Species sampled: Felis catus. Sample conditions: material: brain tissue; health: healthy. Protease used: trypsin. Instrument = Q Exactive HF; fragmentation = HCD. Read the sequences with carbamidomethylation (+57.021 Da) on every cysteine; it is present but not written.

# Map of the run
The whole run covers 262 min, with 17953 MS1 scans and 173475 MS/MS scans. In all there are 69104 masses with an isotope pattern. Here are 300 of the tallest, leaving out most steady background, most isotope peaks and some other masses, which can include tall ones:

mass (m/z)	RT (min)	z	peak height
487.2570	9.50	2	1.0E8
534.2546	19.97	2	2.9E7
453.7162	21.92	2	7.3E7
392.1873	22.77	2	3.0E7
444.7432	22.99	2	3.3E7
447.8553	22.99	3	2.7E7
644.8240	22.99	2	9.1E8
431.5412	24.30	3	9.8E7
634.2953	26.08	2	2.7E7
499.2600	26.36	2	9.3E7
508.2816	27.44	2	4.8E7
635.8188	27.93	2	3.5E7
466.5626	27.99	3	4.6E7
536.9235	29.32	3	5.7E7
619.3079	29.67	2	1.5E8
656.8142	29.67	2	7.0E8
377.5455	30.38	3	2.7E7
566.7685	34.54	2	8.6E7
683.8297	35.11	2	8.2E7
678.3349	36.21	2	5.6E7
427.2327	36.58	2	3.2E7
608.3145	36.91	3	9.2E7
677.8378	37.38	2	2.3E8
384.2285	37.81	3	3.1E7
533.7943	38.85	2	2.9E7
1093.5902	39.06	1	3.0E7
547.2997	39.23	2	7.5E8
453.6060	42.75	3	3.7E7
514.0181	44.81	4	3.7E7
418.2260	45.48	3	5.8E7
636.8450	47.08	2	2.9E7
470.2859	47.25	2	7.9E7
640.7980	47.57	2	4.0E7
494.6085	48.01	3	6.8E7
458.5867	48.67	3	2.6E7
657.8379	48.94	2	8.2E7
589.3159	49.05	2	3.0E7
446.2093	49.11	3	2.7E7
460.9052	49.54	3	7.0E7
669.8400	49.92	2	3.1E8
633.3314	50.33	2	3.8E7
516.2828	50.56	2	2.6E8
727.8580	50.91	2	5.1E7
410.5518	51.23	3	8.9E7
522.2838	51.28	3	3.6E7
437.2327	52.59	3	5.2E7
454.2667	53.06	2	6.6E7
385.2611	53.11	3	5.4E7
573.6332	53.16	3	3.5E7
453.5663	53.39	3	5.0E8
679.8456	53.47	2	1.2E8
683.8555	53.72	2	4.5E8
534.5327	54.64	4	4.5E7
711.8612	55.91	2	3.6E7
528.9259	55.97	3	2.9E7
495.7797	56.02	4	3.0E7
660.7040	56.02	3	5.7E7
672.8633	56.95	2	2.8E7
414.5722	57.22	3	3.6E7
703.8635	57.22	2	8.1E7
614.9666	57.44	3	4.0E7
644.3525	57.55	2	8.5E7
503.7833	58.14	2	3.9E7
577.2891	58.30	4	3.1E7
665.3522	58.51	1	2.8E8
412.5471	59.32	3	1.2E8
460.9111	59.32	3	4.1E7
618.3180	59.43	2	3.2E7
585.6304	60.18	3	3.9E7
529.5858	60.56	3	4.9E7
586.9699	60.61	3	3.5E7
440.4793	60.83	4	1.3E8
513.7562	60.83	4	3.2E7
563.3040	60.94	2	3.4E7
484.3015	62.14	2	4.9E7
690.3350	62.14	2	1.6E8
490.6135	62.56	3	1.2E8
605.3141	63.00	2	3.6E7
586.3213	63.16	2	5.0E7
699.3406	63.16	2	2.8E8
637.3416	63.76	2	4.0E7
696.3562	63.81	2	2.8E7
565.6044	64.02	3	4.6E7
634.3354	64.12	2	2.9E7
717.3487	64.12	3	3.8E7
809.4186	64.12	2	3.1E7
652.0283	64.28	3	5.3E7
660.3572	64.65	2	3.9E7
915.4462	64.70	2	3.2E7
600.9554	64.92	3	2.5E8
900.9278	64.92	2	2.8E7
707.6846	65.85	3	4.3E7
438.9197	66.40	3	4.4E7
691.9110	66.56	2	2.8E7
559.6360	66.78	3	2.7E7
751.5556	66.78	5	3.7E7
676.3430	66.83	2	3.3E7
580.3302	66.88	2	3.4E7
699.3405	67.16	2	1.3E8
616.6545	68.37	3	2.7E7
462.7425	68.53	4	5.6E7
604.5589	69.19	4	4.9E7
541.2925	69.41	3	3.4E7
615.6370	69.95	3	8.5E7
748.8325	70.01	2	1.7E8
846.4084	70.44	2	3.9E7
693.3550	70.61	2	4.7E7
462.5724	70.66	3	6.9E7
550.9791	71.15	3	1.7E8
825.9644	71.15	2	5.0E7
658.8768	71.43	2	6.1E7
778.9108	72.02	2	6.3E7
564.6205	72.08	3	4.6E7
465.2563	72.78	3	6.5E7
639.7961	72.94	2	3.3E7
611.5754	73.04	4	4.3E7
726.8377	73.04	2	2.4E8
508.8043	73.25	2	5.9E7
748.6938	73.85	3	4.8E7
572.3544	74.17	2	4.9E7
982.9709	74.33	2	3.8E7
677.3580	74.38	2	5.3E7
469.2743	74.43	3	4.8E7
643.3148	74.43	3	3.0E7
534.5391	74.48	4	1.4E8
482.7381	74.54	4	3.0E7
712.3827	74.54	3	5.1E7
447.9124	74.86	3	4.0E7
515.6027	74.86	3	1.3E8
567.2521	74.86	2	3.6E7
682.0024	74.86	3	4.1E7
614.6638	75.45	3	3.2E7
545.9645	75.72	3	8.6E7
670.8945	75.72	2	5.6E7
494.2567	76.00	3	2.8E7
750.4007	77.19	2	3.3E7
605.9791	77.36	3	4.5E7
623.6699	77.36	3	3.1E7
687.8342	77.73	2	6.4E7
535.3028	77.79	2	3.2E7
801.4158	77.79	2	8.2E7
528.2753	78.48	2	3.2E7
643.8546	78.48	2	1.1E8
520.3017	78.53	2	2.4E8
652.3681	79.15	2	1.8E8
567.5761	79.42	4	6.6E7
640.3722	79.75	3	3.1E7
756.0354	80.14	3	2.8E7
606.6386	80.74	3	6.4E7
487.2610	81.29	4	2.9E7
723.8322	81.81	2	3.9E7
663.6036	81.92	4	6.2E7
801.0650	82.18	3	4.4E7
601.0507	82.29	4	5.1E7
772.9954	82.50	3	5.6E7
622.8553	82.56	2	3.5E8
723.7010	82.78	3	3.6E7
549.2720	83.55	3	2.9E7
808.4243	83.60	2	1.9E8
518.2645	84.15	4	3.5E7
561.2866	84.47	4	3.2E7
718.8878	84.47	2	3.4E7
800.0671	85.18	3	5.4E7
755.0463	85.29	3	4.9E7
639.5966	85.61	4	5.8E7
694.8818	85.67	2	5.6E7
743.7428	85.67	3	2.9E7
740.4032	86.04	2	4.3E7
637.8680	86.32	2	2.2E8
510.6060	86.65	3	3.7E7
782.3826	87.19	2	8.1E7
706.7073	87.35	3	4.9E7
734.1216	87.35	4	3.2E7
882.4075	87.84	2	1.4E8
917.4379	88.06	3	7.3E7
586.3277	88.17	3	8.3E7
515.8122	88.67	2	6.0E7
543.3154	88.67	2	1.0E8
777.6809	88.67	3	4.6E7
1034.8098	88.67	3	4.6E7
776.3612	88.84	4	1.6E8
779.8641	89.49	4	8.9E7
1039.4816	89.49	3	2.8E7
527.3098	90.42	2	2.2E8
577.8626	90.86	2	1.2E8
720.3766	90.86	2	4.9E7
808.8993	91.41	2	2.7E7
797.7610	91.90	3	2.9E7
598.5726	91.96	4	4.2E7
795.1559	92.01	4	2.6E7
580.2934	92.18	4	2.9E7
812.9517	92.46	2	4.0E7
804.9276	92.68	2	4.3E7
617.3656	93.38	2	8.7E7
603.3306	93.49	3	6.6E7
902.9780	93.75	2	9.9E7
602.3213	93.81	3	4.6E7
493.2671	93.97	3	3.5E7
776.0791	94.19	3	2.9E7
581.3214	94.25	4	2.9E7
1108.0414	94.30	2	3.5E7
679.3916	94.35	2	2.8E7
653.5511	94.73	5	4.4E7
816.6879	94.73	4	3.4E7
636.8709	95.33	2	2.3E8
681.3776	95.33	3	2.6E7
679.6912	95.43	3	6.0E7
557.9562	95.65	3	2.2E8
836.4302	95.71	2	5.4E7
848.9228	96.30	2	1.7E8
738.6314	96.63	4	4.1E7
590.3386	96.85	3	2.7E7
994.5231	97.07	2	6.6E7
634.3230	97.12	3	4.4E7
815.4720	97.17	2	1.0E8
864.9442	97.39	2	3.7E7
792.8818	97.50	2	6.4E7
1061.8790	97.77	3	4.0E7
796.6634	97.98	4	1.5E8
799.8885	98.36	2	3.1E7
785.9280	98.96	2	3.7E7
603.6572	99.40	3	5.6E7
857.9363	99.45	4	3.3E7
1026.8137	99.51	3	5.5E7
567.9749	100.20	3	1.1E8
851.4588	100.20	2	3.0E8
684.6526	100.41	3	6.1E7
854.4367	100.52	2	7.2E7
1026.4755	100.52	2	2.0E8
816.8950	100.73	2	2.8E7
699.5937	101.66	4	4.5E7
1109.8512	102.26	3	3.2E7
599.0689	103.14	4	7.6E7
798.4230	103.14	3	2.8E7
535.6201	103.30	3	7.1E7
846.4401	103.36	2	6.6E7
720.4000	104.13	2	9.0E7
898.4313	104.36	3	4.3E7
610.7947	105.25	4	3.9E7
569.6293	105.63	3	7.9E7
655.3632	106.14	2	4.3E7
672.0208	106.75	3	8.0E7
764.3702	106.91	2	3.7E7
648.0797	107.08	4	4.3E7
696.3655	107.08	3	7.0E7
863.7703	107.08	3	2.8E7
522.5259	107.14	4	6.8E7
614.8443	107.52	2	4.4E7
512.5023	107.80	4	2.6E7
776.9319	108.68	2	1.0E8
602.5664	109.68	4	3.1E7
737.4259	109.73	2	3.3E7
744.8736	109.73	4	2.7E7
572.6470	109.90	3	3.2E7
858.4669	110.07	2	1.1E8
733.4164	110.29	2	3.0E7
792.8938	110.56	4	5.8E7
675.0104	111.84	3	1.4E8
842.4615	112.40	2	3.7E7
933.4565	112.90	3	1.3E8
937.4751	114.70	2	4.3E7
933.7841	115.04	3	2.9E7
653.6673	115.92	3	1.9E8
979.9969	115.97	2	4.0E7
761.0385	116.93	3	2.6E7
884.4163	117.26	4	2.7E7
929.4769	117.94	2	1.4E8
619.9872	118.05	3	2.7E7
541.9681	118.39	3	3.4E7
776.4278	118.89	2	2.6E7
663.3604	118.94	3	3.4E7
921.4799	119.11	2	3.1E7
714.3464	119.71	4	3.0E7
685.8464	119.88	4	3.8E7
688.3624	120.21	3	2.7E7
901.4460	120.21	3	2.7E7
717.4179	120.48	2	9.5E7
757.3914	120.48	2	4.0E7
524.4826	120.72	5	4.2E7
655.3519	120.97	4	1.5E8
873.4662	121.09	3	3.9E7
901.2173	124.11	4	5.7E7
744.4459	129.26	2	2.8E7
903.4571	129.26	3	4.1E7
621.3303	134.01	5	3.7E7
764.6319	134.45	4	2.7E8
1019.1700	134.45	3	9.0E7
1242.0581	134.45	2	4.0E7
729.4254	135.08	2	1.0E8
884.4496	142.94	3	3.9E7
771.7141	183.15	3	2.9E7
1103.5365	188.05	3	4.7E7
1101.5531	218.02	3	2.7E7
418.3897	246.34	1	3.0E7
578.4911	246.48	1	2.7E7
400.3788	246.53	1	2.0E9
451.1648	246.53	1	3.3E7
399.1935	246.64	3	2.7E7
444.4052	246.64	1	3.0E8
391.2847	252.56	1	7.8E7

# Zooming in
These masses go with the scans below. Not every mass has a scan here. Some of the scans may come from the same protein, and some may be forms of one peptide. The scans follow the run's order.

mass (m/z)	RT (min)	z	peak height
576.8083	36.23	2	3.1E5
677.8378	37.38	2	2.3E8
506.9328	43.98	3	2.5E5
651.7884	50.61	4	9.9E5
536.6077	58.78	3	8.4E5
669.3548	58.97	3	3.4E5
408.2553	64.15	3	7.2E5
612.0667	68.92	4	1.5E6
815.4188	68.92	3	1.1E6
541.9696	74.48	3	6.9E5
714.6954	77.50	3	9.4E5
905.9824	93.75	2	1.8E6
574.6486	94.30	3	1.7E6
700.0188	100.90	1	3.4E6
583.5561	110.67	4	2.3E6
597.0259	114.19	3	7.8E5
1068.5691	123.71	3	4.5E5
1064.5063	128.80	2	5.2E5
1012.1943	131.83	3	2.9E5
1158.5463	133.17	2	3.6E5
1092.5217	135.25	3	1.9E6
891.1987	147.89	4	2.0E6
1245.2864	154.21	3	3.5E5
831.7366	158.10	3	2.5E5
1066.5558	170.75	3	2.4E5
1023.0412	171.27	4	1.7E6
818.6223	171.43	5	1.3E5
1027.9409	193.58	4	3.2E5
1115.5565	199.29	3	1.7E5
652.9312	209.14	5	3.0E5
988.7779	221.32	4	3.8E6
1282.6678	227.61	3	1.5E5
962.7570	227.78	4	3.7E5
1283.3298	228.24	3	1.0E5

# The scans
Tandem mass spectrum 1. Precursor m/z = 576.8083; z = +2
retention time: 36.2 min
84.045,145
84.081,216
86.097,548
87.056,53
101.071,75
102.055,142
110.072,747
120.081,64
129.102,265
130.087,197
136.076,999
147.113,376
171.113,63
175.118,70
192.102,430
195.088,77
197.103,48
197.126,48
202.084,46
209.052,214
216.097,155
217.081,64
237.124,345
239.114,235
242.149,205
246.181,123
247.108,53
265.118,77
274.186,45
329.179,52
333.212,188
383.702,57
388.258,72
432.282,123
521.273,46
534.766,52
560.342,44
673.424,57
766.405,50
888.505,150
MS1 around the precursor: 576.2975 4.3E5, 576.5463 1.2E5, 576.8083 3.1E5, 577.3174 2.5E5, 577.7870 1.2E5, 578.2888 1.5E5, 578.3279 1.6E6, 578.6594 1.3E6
Potential peptides:
#1 YTSQLQVSVK, fairly confident, 90%
From: FHA domain-containing protein (CEP170B, A0ABI7XLB6)
Explained peaks:
- 147.113: y1
- 246.181: y2
- 333.212: y3
- 432.282: y4
- 560.342: y5
- 673.424: y6
- 888.505: y8
- 265.118: b2
- 129.102: y1-H2O
- 130.087: y1-NH3
- 247.108: b2-H2O
- 237.124: a2
- 216.097: int. SQ
- 242.149: int. QL
- 329.179: int. SQL
- 84.045: imm(Q-NH3)
- 84.081: imm(K-NH3)
- 86.097: imm(L/I)
- 101.071: imm(Q)
- 136.076: imm(Y)

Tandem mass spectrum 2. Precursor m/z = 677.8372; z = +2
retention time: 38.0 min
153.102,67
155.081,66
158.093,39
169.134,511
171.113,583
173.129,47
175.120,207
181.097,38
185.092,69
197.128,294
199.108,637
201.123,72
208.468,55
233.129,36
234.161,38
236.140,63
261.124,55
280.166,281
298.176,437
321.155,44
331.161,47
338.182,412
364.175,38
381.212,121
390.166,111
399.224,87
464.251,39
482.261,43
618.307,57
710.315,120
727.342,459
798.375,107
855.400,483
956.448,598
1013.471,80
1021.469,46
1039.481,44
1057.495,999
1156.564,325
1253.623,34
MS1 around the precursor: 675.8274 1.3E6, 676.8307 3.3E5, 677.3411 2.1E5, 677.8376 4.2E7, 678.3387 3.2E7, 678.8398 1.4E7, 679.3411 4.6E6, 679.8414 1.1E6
Potential peptides: no peptide assigned

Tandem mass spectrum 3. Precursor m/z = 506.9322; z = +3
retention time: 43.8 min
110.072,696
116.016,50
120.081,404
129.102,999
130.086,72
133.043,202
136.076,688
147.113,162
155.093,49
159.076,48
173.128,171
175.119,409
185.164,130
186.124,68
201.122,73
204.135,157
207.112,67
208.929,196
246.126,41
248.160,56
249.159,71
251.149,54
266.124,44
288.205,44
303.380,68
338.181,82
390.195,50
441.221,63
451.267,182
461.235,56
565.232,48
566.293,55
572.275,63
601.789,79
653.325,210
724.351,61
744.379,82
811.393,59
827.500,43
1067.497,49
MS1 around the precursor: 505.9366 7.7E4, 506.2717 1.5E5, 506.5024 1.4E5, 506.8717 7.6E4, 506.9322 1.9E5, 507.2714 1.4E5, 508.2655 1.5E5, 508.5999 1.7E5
Potential peptides:
#1 LSIHQQSASDYIR via the M+1 peak, confident, 98%
From: Dynein light intermediate chain (DYNC1LI2, A0ABI7W4X0)
Explained peaks:
- 175.119: y1
- 288.205: y2
- 566.293: y4
- 653.325: y5
- 724.351: y6
- 811.393: y7
- 201.122: b2
- 451.267: b4
- 1067.497: b10
- 173.128: a2
- 159.076: int. SA
- 251.149: int. IH
- 266.124: int. HQ
- 338.181: int. SIH
- 110.072: imm(H)
- 136.076: imm(Y)

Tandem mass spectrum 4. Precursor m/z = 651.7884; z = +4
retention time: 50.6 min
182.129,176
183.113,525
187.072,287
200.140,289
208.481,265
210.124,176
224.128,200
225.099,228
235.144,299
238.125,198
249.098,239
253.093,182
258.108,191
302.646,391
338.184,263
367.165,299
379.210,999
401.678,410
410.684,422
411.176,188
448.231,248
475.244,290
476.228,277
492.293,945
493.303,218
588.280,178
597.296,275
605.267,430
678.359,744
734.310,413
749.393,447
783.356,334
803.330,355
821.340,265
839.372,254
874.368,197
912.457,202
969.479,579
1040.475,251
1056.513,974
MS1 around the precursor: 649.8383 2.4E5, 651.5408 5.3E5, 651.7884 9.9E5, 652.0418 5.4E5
Potential peptides:
#1 QVQHEESAEGEADHSGYAGELGFR via the M+1 peak, fairly confident, 85%
From: Ubiquitin recognition factor in ER associated degradation 1 (UFD1, A0ABI7ZZC1)
Explained peaks:
- 379.210: y3
- 492.293: y4
- 678.359: y6
- 749.393: y7
- 912.457: y8
- 969.479: y9
- 1056.513: y10
- 597.296: y11(2+)
- 783.356: y15(2+)
- 588.280: y11-H2O(2+)
- 839.372: y16-NH3(2+)
- 210.124: b2-H2O
- 338.184: b3-H2O
- 475.244: b4-H2O
- 476.228: b4-NH3
- 238.125: b4-H2O(2+)
- 605.267: b5-NH3
- 302.646: b5-H2O(2+)
- 734.310: b6-NH3
- 367.165: b6-H2O(2+)
- 821.340: b7-NH3
- 410.684: b7-H2O(2+)
- 411.176: b7-NH3(2+)
- 200.140: a2
- 187.072: int. EG
- 225.099: int. HS
- 253.093: int. DH
- 258.108: int. AEG

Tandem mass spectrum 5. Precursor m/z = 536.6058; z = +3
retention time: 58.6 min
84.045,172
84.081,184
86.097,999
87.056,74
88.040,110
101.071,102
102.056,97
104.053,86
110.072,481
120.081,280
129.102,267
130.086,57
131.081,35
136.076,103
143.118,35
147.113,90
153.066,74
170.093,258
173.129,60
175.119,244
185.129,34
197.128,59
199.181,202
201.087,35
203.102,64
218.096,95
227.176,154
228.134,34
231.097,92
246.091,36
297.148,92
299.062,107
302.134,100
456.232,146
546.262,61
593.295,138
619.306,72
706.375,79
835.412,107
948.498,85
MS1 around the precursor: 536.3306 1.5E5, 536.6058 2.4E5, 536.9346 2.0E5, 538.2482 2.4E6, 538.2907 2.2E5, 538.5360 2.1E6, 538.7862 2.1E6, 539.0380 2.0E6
Potential peptides:
#1 NMTEALLELHGHSR, confident, 99%
From: Coronin (CORO2B, A0ABI7Z424)
Explained peaks:
- 175.119: y1
- 456.232: y4
- 593.295: y5
- 297.148: y5(2+)
- 706.375: y6
- 835.412: y7
- 948.498: y8
- 246.091: b2
- 87.056: a1
- 218.096: a2
- 185.129: int. AL
- 199.181: int. LL-CO
- 201.087: int. EA
- 203.102: int. TE-CO
- 227.176: int. LL
- 231.097: int. TE
- 302.134: int. TEA
- 84.045: imm(E-H2O)
- 86.097: imm(L/I)
- 102.056: imm(E)
- 104.053: imm(M)
- 110.072: imm(H)

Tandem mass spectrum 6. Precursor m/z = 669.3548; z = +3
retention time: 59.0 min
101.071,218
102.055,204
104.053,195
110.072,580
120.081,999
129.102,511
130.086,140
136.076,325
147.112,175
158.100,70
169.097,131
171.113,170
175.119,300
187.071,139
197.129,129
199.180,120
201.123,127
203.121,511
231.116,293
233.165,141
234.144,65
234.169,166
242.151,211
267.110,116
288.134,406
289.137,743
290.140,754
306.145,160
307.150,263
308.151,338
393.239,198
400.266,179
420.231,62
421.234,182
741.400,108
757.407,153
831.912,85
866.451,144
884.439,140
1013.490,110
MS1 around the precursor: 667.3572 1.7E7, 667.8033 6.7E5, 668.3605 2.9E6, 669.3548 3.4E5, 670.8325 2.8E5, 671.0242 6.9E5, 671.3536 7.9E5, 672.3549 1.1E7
Potential peptides:
#1 MVLAGVGVEHEHLVECAR, fairly confident, 90%
From: Alpha-MPP (PMPCA, A0ABI8A4T2)
Explained peaks:
- 175.119: y1
- 884.439: y7
- 1013.490: y8
- 831.912: y15(2+)
- 231.116: b2
- 203.121: a2
- 242.151: int. LAG
- 102.055: imm(E)
- 104.053: imm(M)
- 110.072: imm(H)

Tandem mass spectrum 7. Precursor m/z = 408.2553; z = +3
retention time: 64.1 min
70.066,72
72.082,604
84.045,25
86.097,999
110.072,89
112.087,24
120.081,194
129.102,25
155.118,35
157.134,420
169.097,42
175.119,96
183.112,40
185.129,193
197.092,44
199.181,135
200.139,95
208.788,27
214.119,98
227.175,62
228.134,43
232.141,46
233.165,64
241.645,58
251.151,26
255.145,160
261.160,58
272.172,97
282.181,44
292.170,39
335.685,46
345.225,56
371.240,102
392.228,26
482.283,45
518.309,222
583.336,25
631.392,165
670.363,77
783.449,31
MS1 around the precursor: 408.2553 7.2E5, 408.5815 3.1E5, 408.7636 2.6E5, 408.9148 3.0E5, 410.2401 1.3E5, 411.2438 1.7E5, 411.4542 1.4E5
Potential peptides:
#1 VNLLLSTHLGR, fairly confident, 90%
From: Glycosyl hydrolase family 13 catalytic domain-containing protein (SLC3A2, A0ABI8A966)
Explained peaks:
- 175.119: y1
- 232.141: y2
- 345.225: y3
- 482.283: y4
- 241.645: y4(2+)
- 583.336: y5
- 292.170: y5(2+)
- 670.363: y6
- 335.685: y6(2+)
- 783.449: y7
- 392.228: y7(2+)
- 214.119: b2
- 197.092: b2-NH3
- 199.181: int. LL-CO
- 200.139: int. NL-CO
- 227.175: int. LL
- 228.134: int. NL
- 251.151: int. HL
- 72.082: imm(V)
- 86.097: imm(L/I)
- 110.072: imm(H)
- 112.087: imm(R-NH3)

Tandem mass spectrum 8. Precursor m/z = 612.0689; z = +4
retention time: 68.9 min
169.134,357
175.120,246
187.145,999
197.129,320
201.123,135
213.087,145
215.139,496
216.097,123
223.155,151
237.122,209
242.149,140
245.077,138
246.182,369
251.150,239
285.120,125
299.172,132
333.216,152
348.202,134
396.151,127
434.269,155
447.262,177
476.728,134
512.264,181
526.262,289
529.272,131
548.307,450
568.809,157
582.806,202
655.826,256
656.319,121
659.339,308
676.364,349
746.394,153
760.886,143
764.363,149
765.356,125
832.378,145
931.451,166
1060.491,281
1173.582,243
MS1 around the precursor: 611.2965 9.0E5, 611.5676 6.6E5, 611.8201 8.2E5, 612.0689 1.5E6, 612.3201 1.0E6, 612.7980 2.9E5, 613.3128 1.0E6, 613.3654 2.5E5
Potential peptides:
#1 VGIQTDDKGHIIVDEFQNTSVK via the M+2 peak, fairly confident, 90%
From: glutathione-disulfide reductase (A0ABI7YTT1)
Explained peaks:
- 246.182: y2
- 333.216: y3
- 434.269: y4
- 548.307: y5
- 676.364: y6
- 526.262: b10(2+)
- 582.806: b11(2+)
- 746.394: b14(2+)
- 659.339: y6-NH3
- 299.172: int. GIQ

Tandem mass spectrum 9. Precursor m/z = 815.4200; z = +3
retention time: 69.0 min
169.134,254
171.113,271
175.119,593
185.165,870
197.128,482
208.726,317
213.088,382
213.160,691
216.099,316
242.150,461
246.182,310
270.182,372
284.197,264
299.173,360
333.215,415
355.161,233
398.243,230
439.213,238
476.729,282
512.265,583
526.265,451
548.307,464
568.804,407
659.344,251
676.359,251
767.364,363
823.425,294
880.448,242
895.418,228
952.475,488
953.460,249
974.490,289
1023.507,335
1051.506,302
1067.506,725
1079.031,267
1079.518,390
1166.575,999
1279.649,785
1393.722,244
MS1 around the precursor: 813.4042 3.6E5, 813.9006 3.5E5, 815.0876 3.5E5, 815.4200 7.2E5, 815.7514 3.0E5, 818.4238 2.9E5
Potential peptides:
#1 VGIQTDDKGHIIVDEFQNTSVK via the M+1 peak, confident, 99%
From: glutathione-disulfide reductase (A0ABI7YTT1)
Explained peaks:
- 246.182: y2
- 333.215: y3
- 548.307: y5
- 676.359: y6
- 823.425: y7
- 952.475: y8
- 1067.506: y9
- 1166.575: y10
- 1279.649: y11
- 1023.507: y18(2+)
- 270.182: b3
- 398.243: b4
- 1051.506: b10
- 526.265: b10(2+)
- 659.344: y6-NH3
- 1079.031: y19-NH3(2+)
- 171.113: int. GI
- 185.165: int. IV-CO
- 213.160: int. IV
- 216.099: int. NT
- 242.150: int. IQ
- 299.173: int. GIQ

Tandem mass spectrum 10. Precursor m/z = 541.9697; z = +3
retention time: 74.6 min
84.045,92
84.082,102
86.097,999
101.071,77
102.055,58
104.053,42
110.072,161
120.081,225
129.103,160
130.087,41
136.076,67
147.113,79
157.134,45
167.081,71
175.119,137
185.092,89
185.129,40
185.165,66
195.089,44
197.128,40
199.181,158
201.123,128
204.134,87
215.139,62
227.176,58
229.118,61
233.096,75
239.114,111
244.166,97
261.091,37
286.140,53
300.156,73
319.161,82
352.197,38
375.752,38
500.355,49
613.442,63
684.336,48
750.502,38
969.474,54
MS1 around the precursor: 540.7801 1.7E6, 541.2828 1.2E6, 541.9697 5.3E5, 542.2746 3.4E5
Potential peptides:
#1 EMLVDGQTHLVLIR, fairly confident, 90%
From: ArfGAP with GTPase domain, ankyrin repeat and PH domain 2 (AGAP2, A0ABI7ZEB3)
Explained peaks:
- 175.119: y1
- 500.355: y4
- 613.442: y5
- 750.502: y6
- 375.752: y6(2+)
- 261.091: b2
- 102.055: a1
- 233.096: a2
- 199.181: int. LI-CO
- 227.176: int. LI
- 239.114: int. TH
- 352.197: int. THL
- 84.045: imm(E-H2O)
- 86.097: imm(L/I)
- 101.071: imm(Q)
- 104.053: imm(M)
- 110.072: imm(H)

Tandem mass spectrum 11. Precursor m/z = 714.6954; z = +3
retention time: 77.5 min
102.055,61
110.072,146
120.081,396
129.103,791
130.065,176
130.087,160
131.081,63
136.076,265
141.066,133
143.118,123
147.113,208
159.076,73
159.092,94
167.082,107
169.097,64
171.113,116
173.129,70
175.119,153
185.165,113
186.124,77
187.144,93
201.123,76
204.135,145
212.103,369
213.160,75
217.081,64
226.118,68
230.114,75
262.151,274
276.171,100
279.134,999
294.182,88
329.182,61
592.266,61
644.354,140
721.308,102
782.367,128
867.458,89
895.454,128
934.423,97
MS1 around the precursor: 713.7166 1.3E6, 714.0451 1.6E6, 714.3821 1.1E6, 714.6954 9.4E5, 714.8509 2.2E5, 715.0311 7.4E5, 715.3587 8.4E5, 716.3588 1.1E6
Potential peptides:
#1 MYRPAYLVTLNVENTDSR, fairly confident, 90%
From: COMM domain-containing protein 3 (NFE2L3, A0ABI7YEE0)
Explained peaks:
- 175.119: y1
- 262.151: y2
- 592.266: y5
- 721.308: y6
- 934.423: y8
- 782.367: b6
- 895.454: b7
- 867.458: a7
- 102.055: imm(E)
- 136.076: imm(Y)

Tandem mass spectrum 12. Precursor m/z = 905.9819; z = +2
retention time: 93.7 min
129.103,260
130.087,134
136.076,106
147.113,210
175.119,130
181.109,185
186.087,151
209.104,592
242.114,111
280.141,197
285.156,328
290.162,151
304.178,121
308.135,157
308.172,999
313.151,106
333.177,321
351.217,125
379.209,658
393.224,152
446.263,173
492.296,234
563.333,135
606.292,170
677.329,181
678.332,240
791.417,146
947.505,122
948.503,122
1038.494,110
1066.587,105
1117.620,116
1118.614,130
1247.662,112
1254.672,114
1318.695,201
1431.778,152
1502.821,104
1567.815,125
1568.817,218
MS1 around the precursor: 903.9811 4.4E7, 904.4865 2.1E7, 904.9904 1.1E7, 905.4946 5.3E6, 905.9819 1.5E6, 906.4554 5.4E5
Potential peptides:
#1 QGVLEFVDITATSDTSK, leaning, 70%
From: Glutaredoxin-1 (GLRX, A0ABI7WSP4), if the peptide is right
Explained peaks:
- 147.113: y1
- 1038.494: y10
- 186.087: b2
- 285.156: b3
- 129.103: y1-H2O
- 130.087: y1-NH3
Probable second peptide in the scan: VAHALAEGLGVIACIGEK/2 at m/z 904.50, with b3 308.172, y3 333.177, b4 379.209, y4 446.263, b5 492.296, b6 563.333, y5 606.292, y6 677.329

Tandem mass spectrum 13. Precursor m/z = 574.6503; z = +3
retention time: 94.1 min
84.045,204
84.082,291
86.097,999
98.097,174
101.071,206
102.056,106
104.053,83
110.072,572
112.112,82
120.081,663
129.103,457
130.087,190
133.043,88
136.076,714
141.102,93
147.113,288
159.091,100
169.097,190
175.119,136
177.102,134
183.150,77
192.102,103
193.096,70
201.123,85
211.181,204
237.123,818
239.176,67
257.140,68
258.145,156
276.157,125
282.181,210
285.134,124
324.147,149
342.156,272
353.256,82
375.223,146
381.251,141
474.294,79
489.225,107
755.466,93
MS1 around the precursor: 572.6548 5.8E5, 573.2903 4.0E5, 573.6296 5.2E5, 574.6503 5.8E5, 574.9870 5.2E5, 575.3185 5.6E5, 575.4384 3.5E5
Potential peptides:
#1 TYGFHFITPALVVEK, fairly confident, 90%
From: Dynein light intermediate chain (DYNC1LI2, A0ABI7W4X0)
Explained peaks:
- 147.113: y1
- 276.157: y2
- 375.223: y3
- 474.294: y4
- 755.466: y7
- 129.103: y1-H2O
- 130.087: y1-NH3
- 258.145: y2-H2O
- 237.123: a2
- 141.102: int. PA-CO
- 169.097: int. PA
- 257.140: int. FH-CO
- 282.181: int. PAL
- 285.134: int. FH
- 342.156: int. GFH
- 381.251: int. PALV
- 489.225: int. GFHF
- 84.045: imm(E-H2O)
- 84.082: imm(K-NH3)
- 86.097: imm(L/I)
- 102.056: imm(E)
- 110.072: imm(H)
- 120.081: imm(F)
- 136.076: imm(Y)

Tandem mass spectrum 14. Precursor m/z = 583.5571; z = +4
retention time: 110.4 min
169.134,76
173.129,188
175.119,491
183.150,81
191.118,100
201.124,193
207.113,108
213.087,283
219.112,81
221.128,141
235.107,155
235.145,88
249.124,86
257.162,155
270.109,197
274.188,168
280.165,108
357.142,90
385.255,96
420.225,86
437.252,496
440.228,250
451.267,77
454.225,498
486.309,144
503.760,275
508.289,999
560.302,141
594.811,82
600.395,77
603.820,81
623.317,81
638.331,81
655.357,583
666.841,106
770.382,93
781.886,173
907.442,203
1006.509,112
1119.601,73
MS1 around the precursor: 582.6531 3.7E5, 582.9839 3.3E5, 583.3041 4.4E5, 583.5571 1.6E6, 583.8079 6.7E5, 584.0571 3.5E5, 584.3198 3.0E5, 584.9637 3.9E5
Potential peptides:
#1 SLLHGDFHVLSSGPDLFAYVR via the M+1 peak, confident, 99%
From: Glycosyl hydrolase family 13 catalytic domain-containing protein (SLC3A2, A0ABI8A966)
Explained peaks:
- 175.119: y1
- 274.188: y2
- 437.252: y3
- 655.357: y5
- 201.124: b2
- 451.267: b4
- 508.289: b5
- 623.317: b6
- 770.382: b7
- 907.442: b8
- 454.225: b8(2+)
- 1006.509: b9
- 503.760: b9(2+)
- 1119.601: b10
- 560.302: b10(2+)
- 603.820: b11(2+)
- 781.886: b15(2+)
- 257.162: y2-NH3
- 420.225: y3-NH3
- 638.331: y5-NH3
- 594.811: b11-H2O(2+)
- 666.841: b13-H2O(2+)
- 173.129: a2
- 191.118: int. FA-CO
- 207.113: int. AY-CO
- 213.087: int. PD
- 219.112: int. FA
- 235.107: int. AY
- 270.109: int. GPD
- 357.142: int. SGPD

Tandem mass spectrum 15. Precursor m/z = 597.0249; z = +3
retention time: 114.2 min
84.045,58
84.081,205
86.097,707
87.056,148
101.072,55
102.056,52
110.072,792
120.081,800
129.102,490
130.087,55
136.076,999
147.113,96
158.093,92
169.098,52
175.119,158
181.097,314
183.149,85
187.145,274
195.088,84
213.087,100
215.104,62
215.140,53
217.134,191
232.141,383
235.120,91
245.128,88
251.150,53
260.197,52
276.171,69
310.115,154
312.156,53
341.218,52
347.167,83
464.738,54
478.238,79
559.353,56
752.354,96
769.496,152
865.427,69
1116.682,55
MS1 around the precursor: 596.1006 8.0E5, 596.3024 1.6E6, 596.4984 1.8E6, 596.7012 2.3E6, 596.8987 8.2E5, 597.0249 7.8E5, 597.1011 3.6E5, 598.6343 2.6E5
Potential peptides:
#1 TIPDVFPHLPLIAVTR, fairly confident, 90%
From: Lon protease homolog, mitochondrial (LONP1, A0ABI7ZML1)
Explained peaks:
- 175.119: y1
- 276.171: y2
- 559.353: y5
- 769.496: y7
- 1116.682: y10
- 215.140: b2
- 158.093: y1-NH3
- 187.145: a2
- 213.087: int. PD
- 215.104: int. DV
- 217.134: int. FP-CO
- 235.120: int. PH
- 245.128: int. FP
- 251.150: int. HL
- 312.156: int. PDV
- 86.097: imm(L/I)
- 110.072: imm(H)
- 120.081: imm(F)

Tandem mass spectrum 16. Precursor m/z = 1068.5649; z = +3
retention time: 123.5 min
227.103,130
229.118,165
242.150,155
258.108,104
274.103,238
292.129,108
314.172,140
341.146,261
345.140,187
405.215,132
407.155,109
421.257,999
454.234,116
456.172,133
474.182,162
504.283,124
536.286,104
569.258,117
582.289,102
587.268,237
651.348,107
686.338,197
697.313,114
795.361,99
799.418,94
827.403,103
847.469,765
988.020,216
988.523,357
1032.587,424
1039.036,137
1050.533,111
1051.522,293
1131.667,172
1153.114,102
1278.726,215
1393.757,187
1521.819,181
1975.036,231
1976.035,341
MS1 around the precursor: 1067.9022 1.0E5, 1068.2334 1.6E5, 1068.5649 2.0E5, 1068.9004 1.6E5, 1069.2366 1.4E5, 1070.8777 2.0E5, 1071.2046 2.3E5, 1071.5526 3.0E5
Potential peptides:
#1 IVSGEAELVEVTPEN[Deamidated]LQDFVGKPVFTVER via the M+1 peak, tentative, 45%
#2 IVSGEAELVEVTPENLQDFVGKPVFTVER via the M+2 peak, tentative, 40%
From: Lon protease homolog, mitochondrial (LONP1, A0ABI7ZML1)
Explained peaks for the first candidate:
- 504.283: y4
- 651.348: y5
- 847.469: y7
- 1032.587: y9
- 1131.667: y10
- 1278.726: y11
- 1393.757: y12
- 1521.819: y13
- 1976.035: y17
- 988.523: y17(2+)
- 1039.036: y18(2+)
- 686.338: b7
- 799.418: b8
- 258.108: int. GEA
- 274.103: int. SGE
- 314.172: int. AEL
- 345.140: int. SGEA

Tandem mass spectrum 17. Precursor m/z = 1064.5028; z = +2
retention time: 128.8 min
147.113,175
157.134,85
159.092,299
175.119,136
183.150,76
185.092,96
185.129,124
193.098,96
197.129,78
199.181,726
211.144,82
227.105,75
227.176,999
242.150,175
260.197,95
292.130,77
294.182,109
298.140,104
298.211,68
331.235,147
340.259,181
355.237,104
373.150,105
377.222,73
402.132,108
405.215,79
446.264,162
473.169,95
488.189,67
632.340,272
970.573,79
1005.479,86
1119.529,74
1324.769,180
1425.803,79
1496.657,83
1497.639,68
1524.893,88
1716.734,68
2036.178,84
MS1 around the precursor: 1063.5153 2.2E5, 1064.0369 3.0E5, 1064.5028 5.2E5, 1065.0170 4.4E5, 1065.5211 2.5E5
Potential peptides:
#1 LLLAGYDDFNCNVWDALK via the M+1 peak, leaning, 80%
From: G protein subunit beta 1 (GNB1, A0ABI8AFA2), if the peptide is right
Explained peaks:
- 147.113: y1
- 260.197: y2
- 331.235: y3
- 446.264: y4
- 632.340: y5
- 1005.479: y8
- 1119.529: y9
- 1496.657: y12
- 1716.734: y14
- 227.176: b2
- 340.259: b3
- 199.181: a2
- 157.134: int. LA-CO
- 185.129: int. LA
- 242.150: int. LAG
- 292.130: int. AGY
- 298.211: int. LLA
- 355.237: int. LLAG
- 373.150: int. WDA
- 405.215: int. LAGY
- 488.189: int. NCNV
- 159.092: imm(W)

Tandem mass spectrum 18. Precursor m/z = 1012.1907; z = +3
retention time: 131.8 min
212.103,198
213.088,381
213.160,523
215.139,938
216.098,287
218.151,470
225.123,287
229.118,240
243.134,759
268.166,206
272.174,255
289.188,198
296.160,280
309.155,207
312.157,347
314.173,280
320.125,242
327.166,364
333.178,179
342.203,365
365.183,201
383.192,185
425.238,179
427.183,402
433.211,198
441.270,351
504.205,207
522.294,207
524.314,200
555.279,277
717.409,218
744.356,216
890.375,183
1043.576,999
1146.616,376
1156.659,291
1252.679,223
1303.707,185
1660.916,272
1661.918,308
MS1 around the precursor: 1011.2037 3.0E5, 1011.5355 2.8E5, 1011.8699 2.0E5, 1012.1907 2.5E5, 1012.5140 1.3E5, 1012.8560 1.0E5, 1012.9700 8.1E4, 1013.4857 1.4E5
Potential peptides:
#1 VILDLTPNYEGQNSWFLPTQIDTVAAK via the M+1 peak, tentative, 45%
#2 VILDLTPNYEGQN[Deamidated]SWFLPTQIDTVAAK, doubtful, 20%
#3 VILDLTPN[Deamidated]YEGQNSWFLPTQIDTVAAK, doubtful, 20%
#4 VILDLTPNYEGQ[Deamidated]NSWFLPTQIDTVAAK, doubtful, 5%
From: Glycosyl hydrolase family 13 catalytic domain-containing protein (SLC3A2, A0ABI8A966)
Explained peaks for the first candidate:
- 218.151: y2
- 289.188: y3
- 717.409: y7
- 1043.576: y10
- 522.294: y10(2+)
- 1156.659: y11
- 213.160: b2
- 441.270: b4
- 309.155: int. PTQ-H2O
- 327.166: int. PTQ
- 342.203: int. ILD
- 555.279: int. PTQID

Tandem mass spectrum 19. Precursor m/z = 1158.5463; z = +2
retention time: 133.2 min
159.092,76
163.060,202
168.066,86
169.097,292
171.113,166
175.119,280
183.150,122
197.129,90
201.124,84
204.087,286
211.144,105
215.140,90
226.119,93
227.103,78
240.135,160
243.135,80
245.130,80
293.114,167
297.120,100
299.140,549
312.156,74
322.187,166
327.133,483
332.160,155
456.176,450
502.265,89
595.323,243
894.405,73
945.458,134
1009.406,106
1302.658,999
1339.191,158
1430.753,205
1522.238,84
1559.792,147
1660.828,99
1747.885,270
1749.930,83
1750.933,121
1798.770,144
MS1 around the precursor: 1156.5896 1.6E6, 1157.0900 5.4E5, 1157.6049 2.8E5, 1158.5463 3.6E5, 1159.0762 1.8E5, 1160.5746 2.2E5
Potential peptides:
#1 YYEISTEKPFLSYLMEFR, fairly confident, 90%
From: Coronin (CORO2B, A0ABI7Z424)
Explained peaks:
- 175.119: y1
- 322.187: y2
- 945.458: y7
- 1302.658: y10
- 1430.753: y11
- 1559.792: y12
- 1660.828: y13
- 1747.885: y14
- 327.133: b2
- 456.176: b3
- 299.140: a2
- 201.124: int. IS
- 215.140: int. EI-CO
- 243.135: int. EI
- 245.130: int. PF
- 293.114: int. YE
- 502.265: int. EKPF

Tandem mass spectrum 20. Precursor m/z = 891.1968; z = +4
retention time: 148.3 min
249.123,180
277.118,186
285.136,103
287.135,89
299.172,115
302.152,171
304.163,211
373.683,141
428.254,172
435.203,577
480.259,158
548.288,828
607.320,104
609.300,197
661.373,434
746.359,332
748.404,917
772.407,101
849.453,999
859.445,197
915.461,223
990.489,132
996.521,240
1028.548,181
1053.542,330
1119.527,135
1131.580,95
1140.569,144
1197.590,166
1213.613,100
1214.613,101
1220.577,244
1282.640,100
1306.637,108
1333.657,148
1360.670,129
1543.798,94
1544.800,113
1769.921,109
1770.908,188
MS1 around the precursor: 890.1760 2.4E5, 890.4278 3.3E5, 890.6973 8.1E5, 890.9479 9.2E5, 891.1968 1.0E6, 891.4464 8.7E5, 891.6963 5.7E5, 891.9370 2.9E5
Potential peptides:
#1 MAVQFELEDLNMRPDPEPLLTEMIHEAAYR via the M+3 peak, tentative, 45%
#2 MAVQFELEDLN[Deamidated]MRPDPEPLLTEMIHEAAYR via the M+2 peak, tentative, 40%
From: Alpha-MPP (PMPCA, A0ABI8A4T2)
Explained peaks for the first candidate:
- 480.259: y4
- 609.300: y5
- 746.359: y6
- 373.683: y6(2+)
- 859.445: y7
- 990.489: y8
- 1119.527: y9
- 1220.577: y10
- 1333.657: y11
- 1543.798: y13
- 772.407: y13(2+)
- 302.152: b3
- 299.172: int. AVQ
- 1544.800: y13 M+1

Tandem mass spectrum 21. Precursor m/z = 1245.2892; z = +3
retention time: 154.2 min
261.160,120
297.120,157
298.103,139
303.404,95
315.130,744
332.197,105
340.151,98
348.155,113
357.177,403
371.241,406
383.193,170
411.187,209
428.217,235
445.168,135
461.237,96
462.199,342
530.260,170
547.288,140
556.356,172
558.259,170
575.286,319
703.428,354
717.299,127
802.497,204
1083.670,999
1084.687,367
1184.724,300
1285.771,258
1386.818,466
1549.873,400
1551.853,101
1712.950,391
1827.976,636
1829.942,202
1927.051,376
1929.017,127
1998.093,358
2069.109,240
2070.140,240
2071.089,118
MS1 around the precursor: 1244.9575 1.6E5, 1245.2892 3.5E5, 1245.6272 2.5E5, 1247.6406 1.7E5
Potential peptides:
#1 INEAFIEMATTEDAQAAVDYYTTTPALVFGKPVR via the M+1 peak, fairly confident, 85%
From: Matrin 3 (MATR3, A0ABI7ZM62)
Explained peaks:
- 371.241: y3
- 556.356: y5
- 703.428: y6
- 802.497: y7
- 1083.670: y10
- 1184.724: y11
- 1285.771: y12
- 1386.818: y13
- 1549.873: y14
- 1712.950: y15
- 1827.976: y16
- 1927.051: y17
- 1998.093: y18
- 2069.109: y19
- 357.177: b3
- 428.217: b4
- 575.286: b5
- 340.151: b3-NH3
- 411.187: b4-NH3
- 558.259: b5-NH3
- 547.288: a5
- 261.160: int. FI
- 297.120: int. NEA-H2O
- 315.130: int. NEA
- 332.197: int. AFI
- 348.155: int. EAF
- 462.199: int. NEAF

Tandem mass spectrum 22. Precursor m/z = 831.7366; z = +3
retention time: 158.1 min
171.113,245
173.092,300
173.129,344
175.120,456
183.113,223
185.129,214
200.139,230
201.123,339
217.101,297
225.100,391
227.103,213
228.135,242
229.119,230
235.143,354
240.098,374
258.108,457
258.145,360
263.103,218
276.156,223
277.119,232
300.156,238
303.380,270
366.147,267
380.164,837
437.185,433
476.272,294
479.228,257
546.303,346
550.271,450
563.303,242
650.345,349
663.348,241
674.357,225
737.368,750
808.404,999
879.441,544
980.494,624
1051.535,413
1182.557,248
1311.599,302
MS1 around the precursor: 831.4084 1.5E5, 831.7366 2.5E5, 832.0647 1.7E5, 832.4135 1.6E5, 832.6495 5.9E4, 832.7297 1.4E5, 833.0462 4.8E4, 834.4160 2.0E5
Potential peptides: no reliable match

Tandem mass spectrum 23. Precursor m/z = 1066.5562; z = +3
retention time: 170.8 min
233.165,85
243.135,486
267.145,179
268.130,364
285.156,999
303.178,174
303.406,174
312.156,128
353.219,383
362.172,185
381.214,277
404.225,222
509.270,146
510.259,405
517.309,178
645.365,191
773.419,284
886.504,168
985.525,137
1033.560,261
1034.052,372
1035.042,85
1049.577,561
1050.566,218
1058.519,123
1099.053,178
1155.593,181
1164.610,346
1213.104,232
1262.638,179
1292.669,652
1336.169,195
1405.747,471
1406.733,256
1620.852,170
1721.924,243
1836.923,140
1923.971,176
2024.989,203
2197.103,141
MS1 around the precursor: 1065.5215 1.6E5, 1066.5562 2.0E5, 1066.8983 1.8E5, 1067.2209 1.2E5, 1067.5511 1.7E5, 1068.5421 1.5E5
Potential peptides:
#1 QGVLEFVDITATSDTSKIQDYLQQLTGAR, confident, 99%
From: Glutaredoxin-1 (GLRX, A0ABI7WSP4)
Explained peaks:
- 303.178: y3
- 404.225: y4
- 517.309: y5
- 645.365: y6
- 886.504: y8
- 1049.577: y9
- 1164.610: y10
- 1292.669: y11
- 1405.747: y12
- 1620.852: y14
- 1721.924: y15
- 1836.923: y16
- 1923.971: y17
- 2024.989: y18
- 2197.103: y20
- 1099.053: y20(2+)
- 1155.593: y21(2+)
- 1262.638: y23(2+)
- 1336.169: y24(2+)
- 285.156: b3
- 773.419: b7
- 1213.104: b22(2+)
- 267.145: b3-H2O
- 268.130: b3-NH3
- 381.214: b4-NH3
- 509.270: b5-H2O
- 510.259: b5-NH3
- 243.135: int. LE
- 362.172: int. FVD

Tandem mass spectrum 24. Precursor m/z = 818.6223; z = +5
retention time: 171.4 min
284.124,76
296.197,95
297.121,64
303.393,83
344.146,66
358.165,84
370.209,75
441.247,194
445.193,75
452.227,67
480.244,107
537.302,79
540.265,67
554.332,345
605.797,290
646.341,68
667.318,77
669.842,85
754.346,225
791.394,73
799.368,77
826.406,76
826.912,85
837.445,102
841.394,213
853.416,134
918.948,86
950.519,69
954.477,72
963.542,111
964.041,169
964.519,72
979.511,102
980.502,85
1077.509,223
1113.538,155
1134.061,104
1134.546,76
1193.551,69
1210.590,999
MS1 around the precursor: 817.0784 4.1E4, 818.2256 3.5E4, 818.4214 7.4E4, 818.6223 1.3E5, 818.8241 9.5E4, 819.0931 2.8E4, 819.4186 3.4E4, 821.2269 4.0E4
Potential peptides:
#1 AVAQALPEGLTVEDILSLLGMENAANQKPPYVSSQYNR via the M+2 peak, fairly confident, 85%
From: Secretogranin-2 (SCG2, A0ABI7XXW6)
Explained peaks:
- 452.227: y3
- 667.318: y5
- 754.346: y6
- 853.416: y7
- 1113.538: y9
- 1210.590: y10
- 605.797: y10(2+)
- 669.842: y11(2+)
- 826.406: y14(2+)
- 918.948: y16(2+)
- 1077.509: y19(2+)
- 1134.061: y20(2+)
- 370.209: b4
- 441.247: b5
- 554.332: b6
- 837.445: b9
- 950.519: b10
- 1193.551: y10-NH3
- 537.302: b6-NH3
- 284.124: int. PEG
- 344.146: int. VED
- 445.193: int. TVED
- 826.912: y14(2+) M+1

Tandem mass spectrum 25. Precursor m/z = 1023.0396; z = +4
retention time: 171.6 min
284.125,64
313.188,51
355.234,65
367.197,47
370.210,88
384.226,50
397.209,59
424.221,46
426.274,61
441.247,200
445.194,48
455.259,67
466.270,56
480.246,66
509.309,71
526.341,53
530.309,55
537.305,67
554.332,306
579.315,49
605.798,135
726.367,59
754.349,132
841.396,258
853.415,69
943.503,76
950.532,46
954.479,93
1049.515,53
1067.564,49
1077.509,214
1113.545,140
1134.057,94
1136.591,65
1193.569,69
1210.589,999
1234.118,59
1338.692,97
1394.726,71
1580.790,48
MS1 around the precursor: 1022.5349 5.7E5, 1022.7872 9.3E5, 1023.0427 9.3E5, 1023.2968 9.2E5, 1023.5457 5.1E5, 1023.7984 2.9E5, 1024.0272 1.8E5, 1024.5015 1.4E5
Potential peptides:
#1 AVAQALPEGLTVEDILSLLGMENAANQKPPYVSSQYNR via the M+2 peak, fairly confident, 90%
From: Secretogranin-2 (SCG2, A0ABI7XXW6)
Explained peaks:
- 754.349: y6
- 853.415: y7
- 1113.545: y9
- 1210.589: y10
- 605.798: y10(2+)
- 1338.692: y11
- 1580.790: y13
- 1077.509: y19(2+)
- 1134.057: y20(2+)
- 1234.118: y22(2+)
- 370.210: b4
- 441.247: b5
- 554.332: b6
- 950.532: b10
- 1394.726: b14
- 1193.569: y10-NH3
- 424.221: b5-NH3
- 537.305: b6-NH3
- 284.125: int. PEG
- 313.188: int. QAL
- 384.226: int. AQAL
- 397.209: int. LPEG
- 445.194: int. TVED

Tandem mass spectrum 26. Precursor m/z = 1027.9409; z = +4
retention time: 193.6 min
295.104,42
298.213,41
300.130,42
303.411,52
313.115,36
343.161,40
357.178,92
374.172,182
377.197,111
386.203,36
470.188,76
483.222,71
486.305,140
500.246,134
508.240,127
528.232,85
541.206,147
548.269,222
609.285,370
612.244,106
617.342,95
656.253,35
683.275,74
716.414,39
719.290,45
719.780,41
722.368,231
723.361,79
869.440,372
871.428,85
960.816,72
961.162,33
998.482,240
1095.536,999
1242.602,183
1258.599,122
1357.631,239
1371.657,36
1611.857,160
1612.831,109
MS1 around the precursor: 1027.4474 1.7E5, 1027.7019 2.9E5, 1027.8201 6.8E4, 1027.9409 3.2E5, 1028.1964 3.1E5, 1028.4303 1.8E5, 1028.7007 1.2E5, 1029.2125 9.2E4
Potential peptides: no peptide assigned

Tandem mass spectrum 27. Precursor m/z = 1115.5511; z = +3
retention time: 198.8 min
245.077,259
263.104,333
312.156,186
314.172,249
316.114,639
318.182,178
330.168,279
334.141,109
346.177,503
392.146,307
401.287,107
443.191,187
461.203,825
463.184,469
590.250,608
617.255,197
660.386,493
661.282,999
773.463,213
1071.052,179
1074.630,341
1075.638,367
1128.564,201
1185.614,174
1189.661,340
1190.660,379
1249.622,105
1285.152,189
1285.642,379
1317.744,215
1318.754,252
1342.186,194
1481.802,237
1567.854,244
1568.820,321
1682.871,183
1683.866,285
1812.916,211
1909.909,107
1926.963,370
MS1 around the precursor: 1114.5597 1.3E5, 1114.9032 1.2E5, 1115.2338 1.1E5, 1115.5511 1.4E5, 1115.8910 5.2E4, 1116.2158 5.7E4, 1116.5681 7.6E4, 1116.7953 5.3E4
Potential peptides:
#1 TTFDEAMADLHTLSEDSYKDSTLIMQLLR, fairly confident, 90%
From: a variant or close relative of 14-3-3 domain-containing protein (YWHAE, A0ABI8AMK1)
Explained peaks:
- 401.287: y3
- 660.386: y5
- 773.463: y6
- 1074.630: y9
- 1189.661: y10
- 1317.744: y11
- 1567.854: y13
- 1682.871: y14
- 1075.638: y9 M+1
- 1190.660: y10 M+1
- 1318.754: y11 M+1
- 1683.866: y14 M+1

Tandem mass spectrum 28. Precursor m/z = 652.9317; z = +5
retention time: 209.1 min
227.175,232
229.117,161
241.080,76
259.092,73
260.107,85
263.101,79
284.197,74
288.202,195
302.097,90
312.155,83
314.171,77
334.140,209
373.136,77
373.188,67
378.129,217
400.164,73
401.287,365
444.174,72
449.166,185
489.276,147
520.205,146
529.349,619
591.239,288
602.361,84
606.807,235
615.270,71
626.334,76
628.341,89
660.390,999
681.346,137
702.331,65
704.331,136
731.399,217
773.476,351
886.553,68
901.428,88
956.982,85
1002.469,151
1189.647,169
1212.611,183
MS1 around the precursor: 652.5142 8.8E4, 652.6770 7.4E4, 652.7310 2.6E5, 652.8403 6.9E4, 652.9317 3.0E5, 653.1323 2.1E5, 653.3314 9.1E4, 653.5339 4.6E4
Potential peptides:
#1 AAFDDAIAELDTLSEESYKDSTLIMQLLR via the M+2 peak, fairly confident, 90%
From: 14-3-3 domain-containing protein (YWHAE, A0ABI8AMK1)
Explained peaks:
- 288.202: y2
- 401.287: y3
- 529.349: y4
- 660.390: y5
- 773.476: y6
- 886.553: y7
- 1189.647: y10
- 956.982: y16(2+)
- 520.205: b5
- 591.239: b6
- 704.331: b7
- 227.175: int. LI
- 229.117: int. LD
- 241.080: int. EE-H2O
- 259.092: int. EE
- 260.107: int. MQ
- 263.101: int. FD
- 302.097: int. DDA
- 314.171: int. IAE
- 334.140: int. AFD
- 373.188: int. IMQ
- 378.129: int. FDD
- 449.166: int. AFDD

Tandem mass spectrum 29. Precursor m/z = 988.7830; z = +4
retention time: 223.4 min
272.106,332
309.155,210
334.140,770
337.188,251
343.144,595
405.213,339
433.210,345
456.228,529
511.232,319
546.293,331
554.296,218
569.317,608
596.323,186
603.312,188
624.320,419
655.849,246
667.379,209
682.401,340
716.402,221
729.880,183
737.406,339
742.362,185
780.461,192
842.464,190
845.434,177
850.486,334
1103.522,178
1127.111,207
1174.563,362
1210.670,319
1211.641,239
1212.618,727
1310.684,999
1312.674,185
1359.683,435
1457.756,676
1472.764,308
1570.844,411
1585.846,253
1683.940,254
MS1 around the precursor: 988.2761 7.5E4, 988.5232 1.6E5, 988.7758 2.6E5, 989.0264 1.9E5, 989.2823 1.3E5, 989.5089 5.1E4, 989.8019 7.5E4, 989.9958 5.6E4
Potential peptides: unassigned

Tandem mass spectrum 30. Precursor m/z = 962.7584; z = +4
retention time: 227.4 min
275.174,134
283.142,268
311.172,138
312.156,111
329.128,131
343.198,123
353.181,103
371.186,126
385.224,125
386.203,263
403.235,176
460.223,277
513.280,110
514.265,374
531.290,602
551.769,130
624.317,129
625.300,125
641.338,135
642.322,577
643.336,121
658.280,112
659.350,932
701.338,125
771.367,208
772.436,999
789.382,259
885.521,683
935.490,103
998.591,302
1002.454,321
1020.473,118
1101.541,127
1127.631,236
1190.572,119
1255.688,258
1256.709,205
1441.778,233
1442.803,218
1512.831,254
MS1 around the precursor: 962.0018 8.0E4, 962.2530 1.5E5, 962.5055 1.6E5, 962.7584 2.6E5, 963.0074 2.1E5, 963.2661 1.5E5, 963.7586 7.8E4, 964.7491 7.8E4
Potential peptides:
#1 MGASLSELSGSVAQTVTQLQMTLASVQELLIQQQQK via the M+2 peak, leaning, 75%
#2 MGASLSELSGSVAQTVTQLQ[Deamidated]MTLASVQELLIQQQQK via the M+1 peak, doubtful, 5%
From: Peroxisomal membrane protein PEX14 (PEX14, A0ABI8A219), if the peptide is right
Explained peaks for the first candidate:
- 275.174: y2
- 403.235: y3
- 531.290: y4
- 659.350: y5
- 772.436: y6
- 885.521: y7
- 998.591: y8
- 1127.631: y9
- 1255.688: y10
- 1441.778: y12
- 1512.831: y13
- 460.223: b5
- 789.382: b8
- 1020.473: b11
- 1190.572: b13
- 386.203: y3-NH3
- 513.280: y4-H2O
- 514.265: y4-NH3
- 642.322: y5-NH3
- 329.128: b4-H2O
- 658.280: b7-H2O
- 771.367: b8-H2O
- 1002.454: b11-H2O
- 1101.541: b12-H2O
- 343.198: int. TQL

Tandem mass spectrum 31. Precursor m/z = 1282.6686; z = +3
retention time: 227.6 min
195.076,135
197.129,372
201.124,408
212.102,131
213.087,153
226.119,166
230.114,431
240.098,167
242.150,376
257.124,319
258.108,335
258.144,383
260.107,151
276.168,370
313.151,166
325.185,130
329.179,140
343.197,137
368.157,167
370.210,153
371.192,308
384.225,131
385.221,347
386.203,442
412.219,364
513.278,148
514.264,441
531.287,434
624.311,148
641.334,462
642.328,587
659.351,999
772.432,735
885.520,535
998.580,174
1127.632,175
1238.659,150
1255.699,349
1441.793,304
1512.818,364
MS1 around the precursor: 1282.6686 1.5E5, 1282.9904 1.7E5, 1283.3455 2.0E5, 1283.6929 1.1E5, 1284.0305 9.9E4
Potential peptides:
#1 MGASLSELSGSVAQTVTQLQMTLASVQELLIQQQQK, fairly confident, 90%
From: Peroxisomal membrane protein PEX14 (PEX14, A0ABI8A219)
Explained peaks:
- 531.287: y4
- 659.351: y5
- 772.432: y6
- 885.520: y7
- 998.580: y8
- 1127.632: y9
- 1255.699: y10
- 1441.793: y12
- 1512.818: y13
- 260.107: b3
- 258.144: y2-NH3
- 385.221: y3-H2O
- 386.203: y3-NH3
- 513.278: y4-H2O
- 514.264: y4-NH3
- 642.328: y5-NH3
- 1238.659: y10-NH3
- 201.124: int. SL
- 212.102: int. QT-H2O
- 230.114: int. QT
- 240.098: int. QE-H2O
- 242.150: int. QL
- 257.124: int. QQ
- 258.108: int. QE
- 325.185: int. TQL-H2O
- 329.179: int. QTV
- 343.197: int. TQL
- 370.210: int. QLQ
- 371.192: int. QEL

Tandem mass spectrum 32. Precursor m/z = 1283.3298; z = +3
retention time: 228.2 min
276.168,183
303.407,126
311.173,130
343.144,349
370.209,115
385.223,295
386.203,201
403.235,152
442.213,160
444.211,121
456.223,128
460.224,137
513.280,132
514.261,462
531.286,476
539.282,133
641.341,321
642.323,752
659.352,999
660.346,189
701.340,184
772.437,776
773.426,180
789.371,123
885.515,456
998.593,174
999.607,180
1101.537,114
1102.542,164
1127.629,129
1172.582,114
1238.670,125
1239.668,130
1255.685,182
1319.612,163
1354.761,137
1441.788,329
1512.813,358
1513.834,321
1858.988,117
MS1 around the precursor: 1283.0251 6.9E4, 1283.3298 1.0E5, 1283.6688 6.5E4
Potential peptides:
#1 MGASLSELSGSVAQ[Deamidated]TVTQLQMTLASVQELLIQQQQK via the M+1 peak, tentative, 45%
#2 MGASLSELSGSVAQTVTQLQMTLASVQELLIQQQQK via the M+2 peak, doubtful, 25%
#3 MGASLSELSGSVAQTVTQLQ[Deamidated]MTLASVQELLIQQQQK via the M+1 peak, doubtful, 10%
#4 MGASLSELSGSVAQTVTQ[Deamidated]LQMTLASVQELLIQQQQK via the M+1 peak, doubtful, 10%
From: Peroxisomal membrane protein PEX14 (PEX14, A0ABI8A219)
Explained peaks for the first candidate:
- 403.235: y3
- 531.286: y4
- 659.352: y5
- 772.437: y6
- 885.515: y7
- 998.593: y8
- 1127.629: y9
- 1255.685: y10
- 1354.761: y11
- 1441.788: y12
- 1512.813: y13
- 460.224: b5
- 789.371: b8
- 1319.612: b14
- 386.203: y3-NH3
- 514.261: y4-NH3
- 642.323: y5-NH3
- 1238.670: y10-NH3
- 442.213: b5-H2O
- 1101.537: b12-H2O
- 1172.582: b13-H2O
- 370.209: int. QLQ
- 1102.542: b12-H2O M+1
- 1239.668: y10-NH3 M+1

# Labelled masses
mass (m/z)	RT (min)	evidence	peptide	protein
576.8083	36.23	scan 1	YTSQLQVSVK	CEP170B
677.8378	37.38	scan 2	unassigned	-
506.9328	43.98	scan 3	LSIHQQSASDYIR via the M+1 peak	DYNC1LI2
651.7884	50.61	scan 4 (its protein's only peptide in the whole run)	QVQHEESAEGEADHSGYAGELGFR via the M+1 peak	UFD1 (rests on one peptide)
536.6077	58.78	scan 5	NMTEALLELHGHSR	CORO2B
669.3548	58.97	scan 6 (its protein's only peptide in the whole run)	MVLAGVGVEHEHLVECAR	PMPCA (rests on one peptide)
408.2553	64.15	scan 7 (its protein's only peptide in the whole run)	VNLLLSTHLGR	SLC3A2 (rests on one peptide)
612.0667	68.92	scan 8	VGIQTDDKGHIIVDEFQNTSVK via the M+2 peak	glutathione-disulfide reductase (A0ABI7YTT1)
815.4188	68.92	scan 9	VGIQTDDKGHIIVDEFQNTSVK via the M+1 peak	glutathione-disulfide reductase (A0ABI7YTT1)
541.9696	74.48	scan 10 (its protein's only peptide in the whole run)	EMLVDGQTHLVLIR	AGAP2 (rests on one peptide)
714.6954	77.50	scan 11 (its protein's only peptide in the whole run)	MYRPAYLVTLNVENTDSR	NFE2L3 (rests on one peptide)
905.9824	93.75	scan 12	QGVLEFVDITATSDTSK (uncertain)	GLRX, if the peptide is right
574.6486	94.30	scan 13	TYGFHFITPALVVEK	DYNC1LI2
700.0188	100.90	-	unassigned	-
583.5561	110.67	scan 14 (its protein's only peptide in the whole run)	SLLHGDFHVLSSGPDLFAYVR via the M+1 peak	SLC3A2 (rests on one peptide)
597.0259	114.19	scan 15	TIPDVFPHLPLIAVTR	LONP1
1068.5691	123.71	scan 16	IVSGEAELVEVTPEN[Deamidated]LQDFVGKPVFTVER via the M+1 peak (uncertain)	LONP1
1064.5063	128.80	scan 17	LLLAGYDDFNCNVWDALK via the M+1 peak (uncertain)	GNB1, if the peptide is right
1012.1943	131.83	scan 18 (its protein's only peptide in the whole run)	VILDLTPNYEGQNSWFLPTQIDTVAAK via the M+1 peak (uncertain)	SLC3A2 (rests on one peptide)
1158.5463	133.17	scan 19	YYEISTEKPFLSYLMEFR	CORO2B
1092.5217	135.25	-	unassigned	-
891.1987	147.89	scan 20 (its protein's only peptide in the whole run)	MAVQFELEDLNMRPDPEPLLTEMIHEAAYR via the M+3 peak (uncertain)	PMPCA (rests on one peptide)
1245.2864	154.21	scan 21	INEAFIEMATTEDAQAAVDYYTTTPALVFGKPVR via the M+1 peak	MATR3
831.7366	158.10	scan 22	unassigned	-
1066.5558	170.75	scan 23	QGVLEFVDITATSDTSKIQDYLQQLTGAR	GLRX
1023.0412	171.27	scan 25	AVAQALPEGLTVEDILSLLGMENAANQKPPYVSSQYNR via the M+2 peak	SCG2
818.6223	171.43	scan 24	AVAQALPEGLTVEDILSLLGMENAANQKPPYVSSQYNR via the M+2 peak	SCG2
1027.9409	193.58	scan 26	unassigned	-
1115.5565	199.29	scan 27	TTFDEAMADLHTLSEDSYKDSTLIMQLLR	a variant or close relative of YWHAE
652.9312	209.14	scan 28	AAFDDAIAELDTLSEESYKDSTLIMQLLR via the M+2 peak	YWHAE
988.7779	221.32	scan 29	unassigned	-
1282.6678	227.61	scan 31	MGASLSELSGSVAQTVTQLQMTLASVQELLIQQQQK	PEX14
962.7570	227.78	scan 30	MGASLSELSGSVAQTVTQLQMTLASVQELLIQQQQK via the M+2 peak (uncertain)	PEX14, if the peptide is right
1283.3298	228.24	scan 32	MGASLSELSGSVAQ[Deamidated]TVTQLQMTLASVQELLIQQQQK via the M+1 peak (uncertain)	PEX14

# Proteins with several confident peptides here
- Scans 3 and 13: 2 peptides of Dynein light intermediate chain (DYNC1LI2, A0ABI7W4X0). These scans cover residues 291-305 and 597-609 of its 628 residues.
- Scans 5 and 19: 2 peptides of Coronin (CORO2B, A0ABI7Z424). These scans cover residues 154-167 and 326-343 of its 509 residues.
- Scans 6 and 20: 2 peptides of Alpha-MPP (PMPCA, A0ABI8A4T2). These scans cover residues 188-217 and 253-270 of its 527 residues.
- Scans 7, 14 and 18: 3 peptides of Glycosyl hydrolase family 13 catalytic domain-containing protein (SLC3A2, A0ABI8A966). These scans cover residues 206-232, 438-458 and 491-501 of its 528 residues.
- Scans 15 and 16: 2 peptides of Lon protease homolog, mitochondrial (LONP1, A0ABI7ZML1). These scans cover residues 117-132 and 728-756 of its 960 residues.
- Scans 27 and 28: 2 peptides of 14-3-3 domain-containing protein (YWHAE, A0ABI8AMK1) or of its close relatives.